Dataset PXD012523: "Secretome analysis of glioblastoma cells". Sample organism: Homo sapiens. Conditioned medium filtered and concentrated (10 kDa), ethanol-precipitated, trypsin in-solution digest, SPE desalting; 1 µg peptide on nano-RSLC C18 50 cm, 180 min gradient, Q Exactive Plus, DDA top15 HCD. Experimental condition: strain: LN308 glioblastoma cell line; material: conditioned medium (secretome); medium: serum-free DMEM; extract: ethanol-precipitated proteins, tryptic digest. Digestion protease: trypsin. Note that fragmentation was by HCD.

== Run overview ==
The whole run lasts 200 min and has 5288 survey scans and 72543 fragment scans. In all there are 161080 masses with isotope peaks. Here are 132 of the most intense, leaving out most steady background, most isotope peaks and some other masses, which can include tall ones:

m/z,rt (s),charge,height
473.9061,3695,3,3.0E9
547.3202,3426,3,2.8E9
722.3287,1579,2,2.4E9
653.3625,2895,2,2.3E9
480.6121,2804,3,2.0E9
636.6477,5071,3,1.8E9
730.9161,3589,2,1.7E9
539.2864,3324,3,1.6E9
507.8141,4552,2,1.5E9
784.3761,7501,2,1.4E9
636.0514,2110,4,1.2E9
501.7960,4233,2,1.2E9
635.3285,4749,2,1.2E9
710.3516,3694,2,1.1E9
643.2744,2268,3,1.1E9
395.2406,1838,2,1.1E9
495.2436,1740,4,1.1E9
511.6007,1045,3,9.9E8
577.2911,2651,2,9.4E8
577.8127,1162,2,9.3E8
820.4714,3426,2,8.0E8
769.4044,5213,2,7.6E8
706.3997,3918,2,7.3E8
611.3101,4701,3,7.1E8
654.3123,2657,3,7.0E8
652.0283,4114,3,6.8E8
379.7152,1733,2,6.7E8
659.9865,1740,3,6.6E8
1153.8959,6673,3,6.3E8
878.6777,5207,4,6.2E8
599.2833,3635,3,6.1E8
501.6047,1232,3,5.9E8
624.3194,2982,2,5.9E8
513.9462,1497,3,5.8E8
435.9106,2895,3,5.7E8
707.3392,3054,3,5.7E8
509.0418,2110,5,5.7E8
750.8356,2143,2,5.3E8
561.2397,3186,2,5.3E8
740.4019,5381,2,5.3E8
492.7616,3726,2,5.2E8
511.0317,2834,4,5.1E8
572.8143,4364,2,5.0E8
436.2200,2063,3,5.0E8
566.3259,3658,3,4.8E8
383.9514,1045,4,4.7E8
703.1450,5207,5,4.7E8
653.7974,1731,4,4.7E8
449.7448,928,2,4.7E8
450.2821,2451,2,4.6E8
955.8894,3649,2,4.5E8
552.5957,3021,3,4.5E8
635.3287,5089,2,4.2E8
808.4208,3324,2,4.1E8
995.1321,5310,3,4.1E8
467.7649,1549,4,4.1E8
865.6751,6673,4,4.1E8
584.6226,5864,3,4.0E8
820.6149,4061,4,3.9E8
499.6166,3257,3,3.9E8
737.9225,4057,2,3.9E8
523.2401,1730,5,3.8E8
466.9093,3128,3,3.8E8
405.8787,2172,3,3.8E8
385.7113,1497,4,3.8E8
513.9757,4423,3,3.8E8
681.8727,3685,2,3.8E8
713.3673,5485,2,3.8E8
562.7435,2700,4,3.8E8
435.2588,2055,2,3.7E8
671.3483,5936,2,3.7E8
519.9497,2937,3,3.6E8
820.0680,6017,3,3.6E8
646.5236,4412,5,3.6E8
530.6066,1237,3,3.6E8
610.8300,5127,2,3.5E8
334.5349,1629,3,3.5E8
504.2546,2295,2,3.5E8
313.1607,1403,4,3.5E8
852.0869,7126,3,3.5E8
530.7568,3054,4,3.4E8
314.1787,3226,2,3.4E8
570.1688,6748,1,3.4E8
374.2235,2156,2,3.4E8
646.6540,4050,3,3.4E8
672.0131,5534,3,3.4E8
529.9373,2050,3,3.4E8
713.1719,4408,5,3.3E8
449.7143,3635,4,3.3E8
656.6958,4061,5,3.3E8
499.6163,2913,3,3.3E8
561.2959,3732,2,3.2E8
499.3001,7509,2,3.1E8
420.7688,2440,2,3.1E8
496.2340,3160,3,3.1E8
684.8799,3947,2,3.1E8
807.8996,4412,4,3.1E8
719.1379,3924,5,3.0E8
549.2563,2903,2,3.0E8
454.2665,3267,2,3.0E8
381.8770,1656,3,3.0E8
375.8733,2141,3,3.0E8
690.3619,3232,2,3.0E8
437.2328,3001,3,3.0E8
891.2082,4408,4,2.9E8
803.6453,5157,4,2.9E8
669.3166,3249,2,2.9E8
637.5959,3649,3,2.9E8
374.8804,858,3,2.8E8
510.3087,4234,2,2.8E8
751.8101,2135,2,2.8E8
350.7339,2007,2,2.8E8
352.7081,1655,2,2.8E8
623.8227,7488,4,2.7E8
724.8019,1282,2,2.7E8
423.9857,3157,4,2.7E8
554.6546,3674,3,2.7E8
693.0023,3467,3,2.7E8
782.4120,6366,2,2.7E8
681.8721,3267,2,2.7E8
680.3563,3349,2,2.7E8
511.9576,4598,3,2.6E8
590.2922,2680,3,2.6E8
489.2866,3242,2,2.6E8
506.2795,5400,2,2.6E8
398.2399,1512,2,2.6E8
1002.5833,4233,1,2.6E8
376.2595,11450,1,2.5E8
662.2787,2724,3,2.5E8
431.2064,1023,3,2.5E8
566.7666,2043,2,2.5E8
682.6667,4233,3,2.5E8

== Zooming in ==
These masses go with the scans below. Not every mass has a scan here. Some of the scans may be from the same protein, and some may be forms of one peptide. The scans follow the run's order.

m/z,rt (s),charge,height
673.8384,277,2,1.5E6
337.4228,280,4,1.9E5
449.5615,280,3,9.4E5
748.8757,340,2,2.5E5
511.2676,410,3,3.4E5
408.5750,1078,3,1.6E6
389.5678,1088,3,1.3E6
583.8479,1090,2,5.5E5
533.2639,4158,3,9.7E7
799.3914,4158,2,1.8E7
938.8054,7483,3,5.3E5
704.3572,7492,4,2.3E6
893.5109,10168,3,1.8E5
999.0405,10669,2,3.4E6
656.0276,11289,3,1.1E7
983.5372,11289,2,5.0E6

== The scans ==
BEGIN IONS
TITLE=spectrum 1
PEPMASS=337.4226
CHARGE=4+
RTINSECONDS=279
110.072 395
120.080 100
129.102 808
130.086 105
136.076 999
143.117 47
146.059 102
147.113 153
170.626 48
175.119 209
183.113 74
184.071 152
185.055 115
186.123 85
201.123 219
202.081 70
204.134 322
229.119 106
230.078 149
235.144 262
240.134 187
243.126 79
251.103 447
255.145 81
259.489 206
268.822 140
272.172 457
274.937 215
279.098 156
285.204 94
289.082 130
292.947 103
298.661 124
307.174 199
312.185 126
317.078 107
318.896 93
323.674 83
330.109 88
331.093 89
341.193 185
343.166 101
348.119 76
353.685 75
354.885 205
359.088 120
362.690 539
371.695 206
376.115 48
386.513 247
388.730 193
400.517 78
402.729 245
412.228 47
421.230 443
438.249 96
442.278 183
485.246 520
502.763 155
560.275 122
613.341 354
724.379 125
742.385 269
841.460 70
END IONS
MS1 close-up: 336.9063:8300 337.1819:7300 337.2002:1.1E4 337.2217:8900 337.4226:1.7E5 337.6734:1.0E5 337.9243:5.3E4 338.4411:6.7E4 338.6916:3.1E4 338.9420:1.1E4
Best candidate: INDYVEKGSHGK, 99%
Annotation:
147.113 y1
204.134 y2
341.193 y3
485.246 y5
243.126 y5++
613.341 y6
307.174 y6++
742.385 y7
371.695 y7++
841.460 y8
421.230 y8++
502.763 y9++
560.275 y10++
129.102 y1-H2O
130.086 y1-NH3
186.123 y2-H2O
298.661 y6-NH3++
724.379 y7-H2O
362.690 y7-H2O++
412.228 y8-H2O++
201.123 internal VE-CO
202.081 internal ND-CO
229.119 internal VE
230.078 internal ND
251.103 internal DY-CO
279.098 internal DY
110.072 immonium H
136.076 immonium Y

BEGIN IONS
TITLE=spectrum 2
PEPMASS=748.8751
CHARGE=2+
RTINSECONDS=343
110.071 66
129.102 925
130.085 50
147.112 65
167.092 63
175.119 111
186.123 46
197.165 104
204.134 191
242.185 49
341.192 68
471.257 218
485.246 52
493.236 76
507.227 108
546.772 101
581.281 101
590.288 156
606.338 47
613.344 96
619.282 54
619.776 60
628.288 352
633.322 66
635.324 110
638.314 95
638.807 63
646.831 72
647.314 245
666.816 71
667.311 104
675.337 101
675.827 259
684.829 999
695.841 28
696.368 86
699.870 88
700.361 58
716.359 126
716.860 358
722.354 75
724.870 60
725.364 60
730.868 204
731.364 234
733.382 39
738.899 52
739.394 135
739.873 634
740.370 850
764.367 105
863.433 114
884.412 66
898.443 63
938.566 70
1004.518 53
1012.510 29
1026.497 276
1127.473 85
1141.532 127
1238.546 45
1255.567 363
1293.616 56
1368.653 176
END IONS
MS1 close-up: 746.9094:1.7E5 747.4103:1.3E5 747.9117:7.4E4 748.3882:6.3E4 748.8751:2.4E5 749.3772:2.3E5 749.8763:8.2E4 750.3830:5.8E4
Relative to scan 1, the neutral mass is about 150.07 Da heavier. Shared peaks include that scan's y1, y2, y3, y5 and y6.
Best candidate: KINDYVEKGSHGK with a sodium ion in place of a proton (+21.982 Da) (unlocalised), 90%
Annotation:
147.112 y1
204.134 y2
341.192 y3
485.246 y5
613.344 y6
764.367 y7
863.433 y8
1026.497 y9
1141.532 y10
1255.567 y11
628.288 y11++
1368.653 y12
684.829 y12++
242.185 b2
471.257 b4
733.382 b6
884.412 b7
1012.510 b8
1293.616 b11
647.314 b11++
675.827 b12++
129.102 y1-H2O
130.085 y1-NH3
186.123 y2-H2O
1238.546 y11-NH3
619.282 y11-H2O++
619.776 y11-NH3++
716.359 b6-NH3
638.314 b11-H2O++
638.807 b11-NH3++
666.816 b12-H2O++
667.311 b12-NH3++
739.873 precursor-H2O++
740.370 precursor-NH3++
110.071 immonium H

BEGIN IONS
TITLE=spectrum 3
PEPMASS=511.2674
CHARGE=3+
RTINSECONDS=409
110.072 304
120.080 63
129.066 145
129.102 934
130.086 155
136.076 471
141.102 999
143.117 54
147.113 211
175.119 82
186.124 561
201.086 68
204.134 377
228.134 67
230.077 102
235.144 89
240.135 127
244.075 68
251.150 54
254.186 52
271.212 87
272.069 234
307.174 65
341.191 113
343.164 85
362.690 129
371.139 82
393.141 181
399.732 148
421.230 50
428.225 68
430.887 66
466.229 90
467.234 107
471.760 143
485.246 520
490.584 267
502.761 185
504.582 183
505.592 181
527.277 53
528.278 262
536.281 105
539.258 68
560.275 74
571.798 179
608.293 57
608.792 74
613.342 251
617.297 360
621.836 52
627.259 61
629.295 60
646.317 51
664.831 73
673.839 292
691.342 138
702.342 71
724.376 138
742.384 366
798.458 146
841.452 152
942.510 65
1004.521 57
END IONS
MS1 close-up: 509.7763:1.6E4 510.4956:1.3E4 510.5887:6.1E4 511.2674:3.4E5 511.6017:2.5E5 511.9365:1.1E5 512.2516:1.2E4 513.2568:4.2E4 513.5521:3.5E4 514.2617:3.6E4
Against scan 2, this peptide measures about 35.04 Da heavier. Recurring here: scan 2's y1, y2, y3, y5 and y6. Shifted by that mass, divided by the ion's charge: scan 2's b11++ to 664.831.
Best candidate: [+57.0215]-KINDYVEKGSHGK, 80%; or K[+57.0215]INDYVEKGSHGK, 10%
The site of the modification is ambiguous.
Annotation (first sequence):
147.113 y1
204.134 y2
341.191 y3
428.225 y4
485.246 y5
613.342 y6
307.174 y6++
742.384 y7
841.452 y8
421.230 y8++
1004.521 y9
502.761 y9++
560.275 y10++
617.297 y11++
673.839 y12++
186.124 b1
528.278 b4
691.342 b5
664.831 b11++
129.102 y1-H2O
130.086 y1-NH3
467.234 y5-H2O
724.376 y7-H2O
362.690 y7-H2O++
608.293 y11-H2O++
141.102 b2-H2O++
271.212 a2
505.592 precursor-NH3+++
228.134 internal IN
230.077 internal ND
343.164 internal IND
393.141 internal NDY
110.072 immonium H
136.076 immonium Y
608.792 y11-H2O++ 13C

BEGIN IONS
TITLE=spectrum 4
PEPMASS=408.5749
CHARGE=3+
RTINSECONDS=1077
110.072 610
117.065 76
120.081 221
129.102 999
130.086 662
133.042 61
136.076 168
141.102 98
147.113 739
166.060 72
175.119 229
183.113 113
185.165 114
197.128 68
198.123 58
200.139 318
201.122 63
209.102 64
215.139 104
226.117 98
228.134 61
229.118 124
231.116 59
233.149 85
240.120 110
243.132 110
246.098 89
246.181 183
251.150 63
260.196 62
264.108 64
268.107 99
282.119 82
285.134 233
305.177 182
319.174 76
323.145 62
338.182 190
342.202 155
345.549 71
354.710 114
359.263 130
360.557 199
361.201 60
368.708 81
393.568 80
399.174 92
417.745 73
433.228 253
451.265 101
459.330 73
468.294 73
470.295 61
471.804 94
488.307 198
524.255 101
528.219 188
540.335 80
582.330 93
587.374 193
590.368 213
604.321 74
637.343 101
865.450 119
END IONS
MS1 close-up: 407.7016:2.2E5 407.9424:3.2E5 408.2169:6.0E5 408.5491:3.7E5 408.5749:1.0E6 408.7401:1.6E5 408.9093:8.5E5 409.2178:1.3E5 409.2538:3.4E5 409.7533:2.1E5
Best candidate: GSHGK[+57.0215]IVELVK, 70%
Annotation:
147.113 y1
246.181 y2
359.263 y3
488.307 y4
587.374 y5
471.804 y8++
540.335 y9++
360.557 y9+++
282.119 b3
524.255 b5
637.343 b6
319.174 b6++
368.708 b7++
865.450 b8
433.228 b8++
129.102 y1-H2O
130.086 y1-NH3
470.295 y4-H2O
264.108 b3-H2O
117.065 a2
342.202 internal IVE
110.072 immonium H

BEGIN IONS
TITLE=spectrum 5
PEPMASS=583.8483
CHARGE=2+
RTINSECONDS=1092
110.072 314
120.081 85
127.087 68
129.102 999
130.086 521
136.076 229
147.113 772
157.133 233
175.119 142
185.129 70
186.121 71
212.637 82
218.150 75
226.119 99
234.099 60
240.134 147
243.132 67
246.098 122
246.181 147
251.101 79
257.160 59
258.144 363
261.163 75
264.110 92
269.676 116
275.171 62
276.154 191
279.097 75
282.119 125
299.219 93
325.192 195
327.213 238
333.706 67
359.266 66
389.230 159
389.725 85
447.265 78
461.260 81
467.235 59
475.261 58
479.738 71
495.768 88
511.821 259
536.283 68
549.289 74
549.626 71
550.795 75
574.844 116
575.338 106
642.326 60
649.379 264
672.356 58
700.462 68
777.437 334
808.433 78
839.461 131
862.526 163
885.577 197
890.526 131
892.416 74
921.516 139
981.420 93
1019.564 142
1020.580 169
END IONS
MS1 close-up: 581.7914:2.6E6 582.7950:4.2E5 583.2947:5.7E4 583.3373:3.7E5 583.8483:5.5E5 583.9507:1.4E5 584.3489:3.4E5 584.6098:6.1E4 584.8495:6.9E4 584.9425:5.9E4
Best candidate: GSHGKIVELVK, 99%
Annotation:
147.113 y1
246.181 y2
359.266 y3
700.462 y6
885.577 y8
511.821 y9++
282.119 b3
467.235 b5
808.433 b8
921.516 b9
461.260 b9++
1020.580 b10
129.102 y1-H2O
130.086 y1-NH3
264.110 b3-H2O
574.844 precursor-H2O++
575.338 precursor-NH3++
110.072 immonium H

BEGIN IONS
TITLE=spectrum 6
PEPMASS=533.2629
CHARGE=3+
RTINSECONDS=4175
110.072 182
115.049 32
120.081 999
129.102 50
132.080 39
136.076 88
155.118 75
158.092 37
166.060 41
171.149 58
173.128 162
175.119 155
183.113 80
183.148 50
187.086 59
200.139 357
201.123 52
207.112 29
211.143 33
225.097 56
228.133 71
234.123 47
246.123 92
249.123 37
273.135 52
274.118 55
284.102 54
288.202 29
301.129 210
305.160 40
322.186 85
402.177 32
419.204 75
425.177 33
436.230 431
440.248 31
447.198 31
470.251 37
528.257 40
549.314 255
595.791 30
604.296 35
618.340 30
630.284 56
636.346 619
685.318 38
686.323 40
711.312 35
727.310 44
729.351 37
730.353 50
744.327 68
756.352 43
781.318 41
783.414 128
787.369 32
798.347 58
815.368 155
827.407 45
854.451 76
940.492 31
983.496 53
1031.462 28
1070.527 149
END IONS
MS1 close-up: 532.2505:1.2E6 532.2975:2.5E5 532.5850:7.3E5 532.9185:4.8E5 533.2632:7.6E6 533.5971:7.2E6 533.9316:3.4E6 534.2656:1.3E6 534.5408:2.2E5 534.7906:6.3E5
Best candidate: NLYHSEAFSINFR, 99%
Annotation:
175.119 y1
322.186 y2
436.230 y3
549.314 y4
636.346 y5
783.414 y6
854.451 y7
983.496 y8
1070.527 y9
604.296 y10++
228.133 b2
528.257 b4
744.327 b6
815.368 b7
158.092 y1-NH3
305.160 y2-NH3
419.204 y3-NH3
618.340 y5-H2O
727.310 b6-NH3
798.347 b7-NH3
1031.462 b9-H2O
630.284 b11-NH3++
200.139 a2
787.369 a7
173.128 internal SI-CO
183.113 internal SI-H2O
201.123 internal SI
225.097 internal HS
273.135 internal YH-CO
301.129 internal YH
425.177 internal HSEA
110.072 immonium H
120.081 immonium F
136.076 immonium Y

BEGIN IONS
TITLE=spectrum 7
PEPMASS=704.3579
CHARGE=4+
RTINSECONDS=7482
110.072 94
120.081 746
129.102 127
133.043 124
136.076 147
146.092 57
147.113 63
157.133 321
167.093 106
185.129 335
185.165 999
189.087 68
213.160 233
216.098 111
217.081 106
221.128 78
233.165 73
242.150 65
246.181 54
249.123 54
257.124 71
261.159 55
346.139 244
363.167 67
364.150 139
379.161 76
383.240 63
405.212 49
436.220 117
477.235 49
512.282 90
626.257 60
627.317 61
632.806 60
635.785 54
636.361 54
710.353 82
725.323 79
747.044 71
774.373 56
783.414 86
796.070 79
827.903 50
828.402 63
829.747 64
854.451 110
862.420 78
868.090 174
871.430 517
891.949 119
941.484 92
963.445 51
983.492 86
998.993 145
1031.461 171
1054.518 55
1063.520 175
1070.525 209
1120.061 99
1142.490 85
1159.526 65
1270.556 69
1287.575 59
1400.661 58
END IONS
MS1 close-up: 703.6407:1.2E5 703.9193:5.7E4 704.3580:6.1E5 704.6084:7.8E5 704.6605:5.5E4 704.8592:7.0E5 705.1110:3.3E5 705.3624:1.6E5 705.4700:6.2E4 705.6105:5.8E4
Relative to scan 6, the neutral mass is about 1216.64 Da heavier. The peaks in common include scan 6's y6, y7, y8 and y9.
Best candidate: LVDTFLEDVKNLYH[+57.0215]SEAFSINFR, 90%
Annotation:
783.414 y6
854.451 y7
983.492 y8
1070.525 y9
632.806 y10++
827.903 y13++
891.949 y14++
941.484 y15++
998.993 y16++
1063.520 y17++
1120.061 y18++
747.044 y18+++
796.070 y19+++
829.747 y20+++
868.090 y21+++
213.160 b2
1054.518 y17-H2O++
185.165 a2
189.087 internal DT-CO
217.081 internal DT
221.128 internal TF-CO
233.165 internal FL-CO
249.123 internal TF
261.159 internal FL
346.139 internal DTF-H2O
364.150 internal DTF
477.235 internal DTFL
110.072 immonium H
120.081 immonium F
136.076 immonium Y
828.402 y13++ 13C

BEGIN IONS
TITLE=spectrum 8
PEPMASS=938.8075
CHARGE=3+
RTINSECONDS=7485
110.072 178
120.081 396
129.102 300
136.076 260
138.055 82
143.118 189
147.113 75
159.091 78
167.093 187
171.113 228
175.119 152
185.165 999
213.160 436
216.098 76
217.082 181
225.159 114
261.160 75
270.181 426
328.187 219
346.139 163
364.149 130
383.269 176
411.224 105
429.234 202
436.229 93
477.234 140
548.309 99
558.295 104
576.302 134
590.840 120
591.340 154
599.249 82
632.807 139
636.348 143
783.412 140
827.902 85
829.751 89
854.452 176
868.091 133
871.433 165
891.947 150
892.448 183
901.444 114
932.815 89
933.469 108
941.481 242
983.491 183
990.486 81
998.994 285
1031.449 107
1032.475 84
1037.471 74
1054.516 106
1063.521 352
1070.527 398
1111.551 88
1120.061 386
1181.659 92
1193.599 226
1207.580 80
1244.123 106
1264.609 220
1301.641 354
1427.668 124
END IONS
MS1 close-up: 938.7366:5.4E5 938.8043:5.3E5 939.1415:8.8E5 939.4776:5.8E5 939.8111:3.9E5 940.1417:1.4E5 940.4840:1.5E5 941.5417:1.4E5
Same neutral mass as scan 7, in a different charge state and at about the same time. Shared peaks include that scan's y13++, y14++, y15++, y16++, y17++, y18++, y20+++ and y21+++.
Best candidate: LVDTFLEDVKNLYH[+57.0215]SEAFSINFR, 90%
Annotation:
175.119 y1
436.229 y3
636.348 y5
783.412 y6
854.452 y7
983.491 y8
1070.527 y9
1264.609 y10
632.807 y10++
1427.668 y11
827.902 y13++
891.947 y14++
941.481 y15++
998.994 y16++
1063.521 y17++
1120.061 y18++
1193.599 y19++
1244.123 y20++
829.751 y20+++
1301.641 y21++
868.091 y21+++
213.160 b2
328.187 b3
429.234 b4
576.302 b5
990.486 y16-NH3++
1054.516 y17-H2O++
1111.551 y18-NH3++
411.224 b4-H2O
558.295 b5-H2O
185.165 a2
548.309 a5
217.082 internal DT
261.160 internal FL
346.139 internal DTF-H2O
364.149 internal DTF
477.234 internal DTFL
110.072 immonium H
120.081 immonium F
136.076 immonium Y
892.448 y14++ 13C

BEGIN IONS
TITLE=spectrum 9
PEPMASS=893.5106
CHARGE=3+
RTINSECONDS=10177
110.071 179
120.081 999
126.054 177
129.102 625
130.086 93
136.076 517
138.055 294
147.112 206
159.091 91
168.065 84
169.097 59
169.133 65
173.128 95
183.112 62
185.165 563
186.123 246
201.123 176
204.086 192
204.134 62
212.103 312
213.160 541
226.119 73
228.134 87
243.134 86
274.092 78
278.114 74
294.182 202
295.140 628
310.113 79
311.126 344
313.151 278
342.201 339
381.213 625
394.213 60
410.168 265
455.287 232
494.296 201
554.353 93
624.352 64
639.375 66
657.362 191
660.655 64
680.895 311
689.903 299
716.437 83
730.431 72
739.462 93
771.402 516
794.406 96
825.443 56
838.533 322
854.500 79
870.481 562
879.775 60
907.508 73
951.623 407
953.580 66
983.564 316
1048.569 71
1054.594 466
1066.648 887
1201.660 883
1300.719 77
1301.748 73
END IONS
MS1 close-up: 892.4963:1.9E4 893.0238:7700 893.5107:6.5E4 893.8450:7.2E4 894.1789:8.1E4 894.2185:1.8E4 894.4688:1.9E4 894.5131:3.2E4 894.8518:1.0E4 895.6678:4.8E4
Best candidate: IVELVK[+57.0215]VLDPNTVFALVNYISFK, 90%
Annotation:
147.112 y1
294.182 y2
381.213 y3
494.296 y4
657.362 y5
771.402 y6
870.481 y7
983.564 y8
1054.594 y9
1201.660 y10
1300.719 y11
213.160 b2
342.201 b3
455.287 b4
554.353 b5
739.462 b6
838.533 b7
951.623 b8
1066.648 b9
639.375 b11++
689.903 b12++
129.102 y1-H2O
130.086 y1-NH3
680.895 b12-H2O++
730.431 b13-H2O++
185.165 a2
173.128 internal TV-CO
183.112 internal TV-H2O
201.123 internal TV
212.103 internal PN
243.134 internal EL
278.114 internal NY
295.140 internal PNT-H2O
313.151 internal PNT
120.081 immonium F
136.076 immonium Y

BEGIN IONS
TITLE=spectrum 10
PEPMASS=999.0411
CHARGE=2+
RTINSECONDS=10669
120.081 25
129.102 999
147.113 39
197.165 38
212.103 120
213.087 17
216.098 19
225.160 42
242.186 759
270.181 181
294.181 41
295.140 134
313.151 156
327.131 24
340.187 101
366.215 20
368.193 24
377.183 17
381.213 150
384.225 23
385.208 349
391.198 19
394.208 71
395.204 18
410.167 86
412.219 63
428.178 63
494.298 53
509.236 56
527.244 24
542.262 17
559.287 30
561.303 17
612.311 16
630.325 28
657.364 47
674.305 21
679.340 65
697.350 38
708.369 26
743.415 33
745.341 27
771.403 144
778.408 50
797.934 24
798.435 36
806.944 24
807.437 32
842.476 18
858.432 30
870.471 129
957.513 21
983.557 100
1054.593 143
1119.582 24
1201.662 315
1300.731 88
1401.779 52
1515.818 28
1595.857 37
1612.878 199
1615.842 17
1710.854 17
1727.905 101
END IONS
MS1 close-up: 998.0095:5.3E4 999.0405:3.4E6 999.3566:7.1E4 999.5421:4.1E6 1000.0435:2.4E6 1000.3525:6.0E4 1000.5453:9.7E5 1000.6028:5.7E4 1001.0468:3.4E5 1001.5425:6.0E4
Compared with scan 9, the neutral mass is about 681.44 Da lighter. The peaks in common include that scan's y4, y5, y6, y7, y8, y9, y10 and y11. Moved by the same mass: that scan's b8 to 270.181 (b2 here), b9 to 385.208 (b3 here).
Best candidate: [+57.0215]-VLDPNTVFALVNYISFK, 70%
Annotation:
147.113 y1
294.181 y2
381.213 y3
494.298 y4
657.364 y5
771.403 y6
870.471 y7
983.557 y8
1054.593 y9
1201.662 y10
1300.731 y11
1401.779 y12
1515.818 y13
1612.878 y14
806.944 y14++
1727.905 y15
270.181 b2
385.208 b3
697.350 b6
1595.857 y14-NH3
797.934 y14-H2O++
798.435 y14-NH3++
679.340 b6-H2O
778.408 b7-H2O
129.102 a1
242.186 a2
212.103 internal PN
213.087 internal DP
216.098 internal NT
295.140 internal PNT-H2O
313.151 internal PNT
327.131 internal DPN
377.183 internal VNY
391.198 internal NYI
412.219 internal PNTV
428.178 internal DPNT
559.287 internal PNTVF
630.325 internal PNTVFA
120.081 immonium F

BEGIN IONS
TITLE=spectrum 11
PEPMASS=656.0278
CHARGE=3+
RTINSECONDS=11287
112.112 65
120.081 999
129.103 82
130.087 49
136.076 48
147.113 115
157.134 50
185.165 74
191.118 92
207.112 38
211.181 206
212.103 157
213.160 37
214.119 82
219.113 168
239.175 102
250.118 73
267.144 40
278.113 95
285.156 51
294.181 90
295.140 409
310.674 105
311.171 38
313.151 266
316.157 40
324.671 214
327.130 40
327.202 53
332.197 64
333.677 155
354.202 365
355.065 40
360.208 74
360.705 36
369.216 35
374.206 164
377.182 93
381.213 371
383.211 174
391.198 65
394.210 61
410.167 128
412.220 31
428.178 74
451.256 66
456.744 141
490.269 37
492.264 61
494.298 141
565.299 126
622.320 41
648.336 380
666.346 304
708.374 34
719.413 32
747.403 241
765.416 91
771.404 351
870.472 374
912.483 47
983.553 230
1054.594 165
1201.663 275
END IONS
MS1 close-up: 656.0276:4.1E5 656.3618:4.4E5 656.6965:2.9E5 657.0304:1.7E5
Relative to scan 9, the neutral mass is about 712.45 Da lighter. The peaks in common include scan 9's y2, y3, y4, y6, y7, y8, y9 and y10. Moved by the same mass: scan 9's b8 to 239.175 (b2 here), b9 to 354.202 (b3 here).
Best candidate: [+26.0157]-VLDPNTVFALVNYISFK, 85%
Annotation:
147.113 y1
294.181 y2
381.213 y3
494.298 y4
771.404 y6
870.472 y7
983.553 y8
1054.594 y9
1201.663 y10
239.175 b2
354.202 b3
451.256 b4
565.299 b5
666.346 b6
765.416 b7
912.483 b8
129.103 y1-H2O
130.087 y1-NH3
648.336 b6-H2O
747.403 b7-H2O
211.181 a2
185.165 internal LV-CO
191.118 internal FA-CO
212.103 internal PN
213.160 internal LV
214.119 internal VN
219.113 internal FA
250.118 internal NY-CO
278.113 internal NY
295.140 internal PNT-H2O
313.151 internal PNT
327.130 internal DPN
327.202 internal LVN
332.197 internal FAL
377.182 internal VNY
391.198 internal NYI
412.220 internal PNTV
428.178 internal DPNT
490.269 internal LVNY
120.081 immonium F
136.076 immonium Y

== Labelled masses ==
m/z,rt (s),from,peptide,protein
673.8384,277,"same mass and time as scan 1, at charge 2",INDYVEKGSHGK,"SERPINA1 of Bos taurus, a contaminant"
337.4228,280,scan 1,INDYVEKGSHGK,"SERPINA1 of Bos taurus, a contaminant"
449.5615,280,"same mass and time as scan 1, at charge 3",INDYVEKGSHGK,"SERPINA1 of Bos taurus, a contaminant"
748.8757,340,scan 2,"KINDYVEKGSHGK, carrying a sodium ion in place of a proton (+21.982 Da) at an undetermined site","SERPINA1 of Bos taurus, a contaminant"
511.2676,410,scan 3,[+57.0215]-KINDYVEKGSHGK (site uncertain),"SERPINA1 of Bos taurus, a contaminant"
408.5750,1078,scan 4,GSHGK[+57.0215]IVELVK (uncertain),"SERPINA1 of Bos taurus, a contaminant, if the peptide is right"
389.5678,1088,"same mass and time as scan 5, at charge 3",GSHGKIVELVK,"SERPINA1 of Bos taurus, a contaminant"
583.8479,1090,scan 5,GSHGKIVELVK,"SERPINA1 of Bos taurus, a contaminant"
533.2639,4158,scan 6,NLYHSEAFSINFR,"SERPINA1 of Bos taurus, a contaminant"
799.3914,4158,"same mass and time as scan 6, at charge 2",NLYHSEAFSINFR,"SERPINA1 of Bos taurus, a contaminant"
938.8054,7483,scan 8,LVDTFLEDVKNLYH[+57.0215]SEAFSINFR,"SERPINA1 of Bos taurus, a contaminant"
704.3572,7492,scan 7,LVDTFLEDVKNLYH[+57.0215]SEAFSINFR,"SERPINA1 of Bos taurus, a contaminant"
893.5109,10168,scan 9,IVELVK[+57.0215]VLDPNTVFALVNYISFK,"SERPINA1 of Bos taurus, a contaminant"
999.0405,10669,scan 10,[+57.0215]-VLDPNTVFALVNYISFK (uncertain),"SERPINA1 of Bos taurus, a contaminant, if the peptide is right"
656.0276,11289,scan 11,[+26.0157]-VLDPNTVFALVNYISFK,"SERPINA1 of Bos taurus, a contaminant"
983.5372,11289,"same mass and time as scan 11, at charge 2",[+26.0157]-VLDPNTVFALVNYISFK,"SERPINA1 of Bos taurus, a contaminant"

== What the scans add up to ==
- Scans 1, 2, 3, 5, 6, 7, 8, 9 and 11: 7 peptides of Alpha-1-antiproteinase (SERPINA1, P34955, Bos taurus), a common contaminant. These scans cover residues 148-170 and 178-213 of its 416 residues. Scans 4 and 10 may belong here too.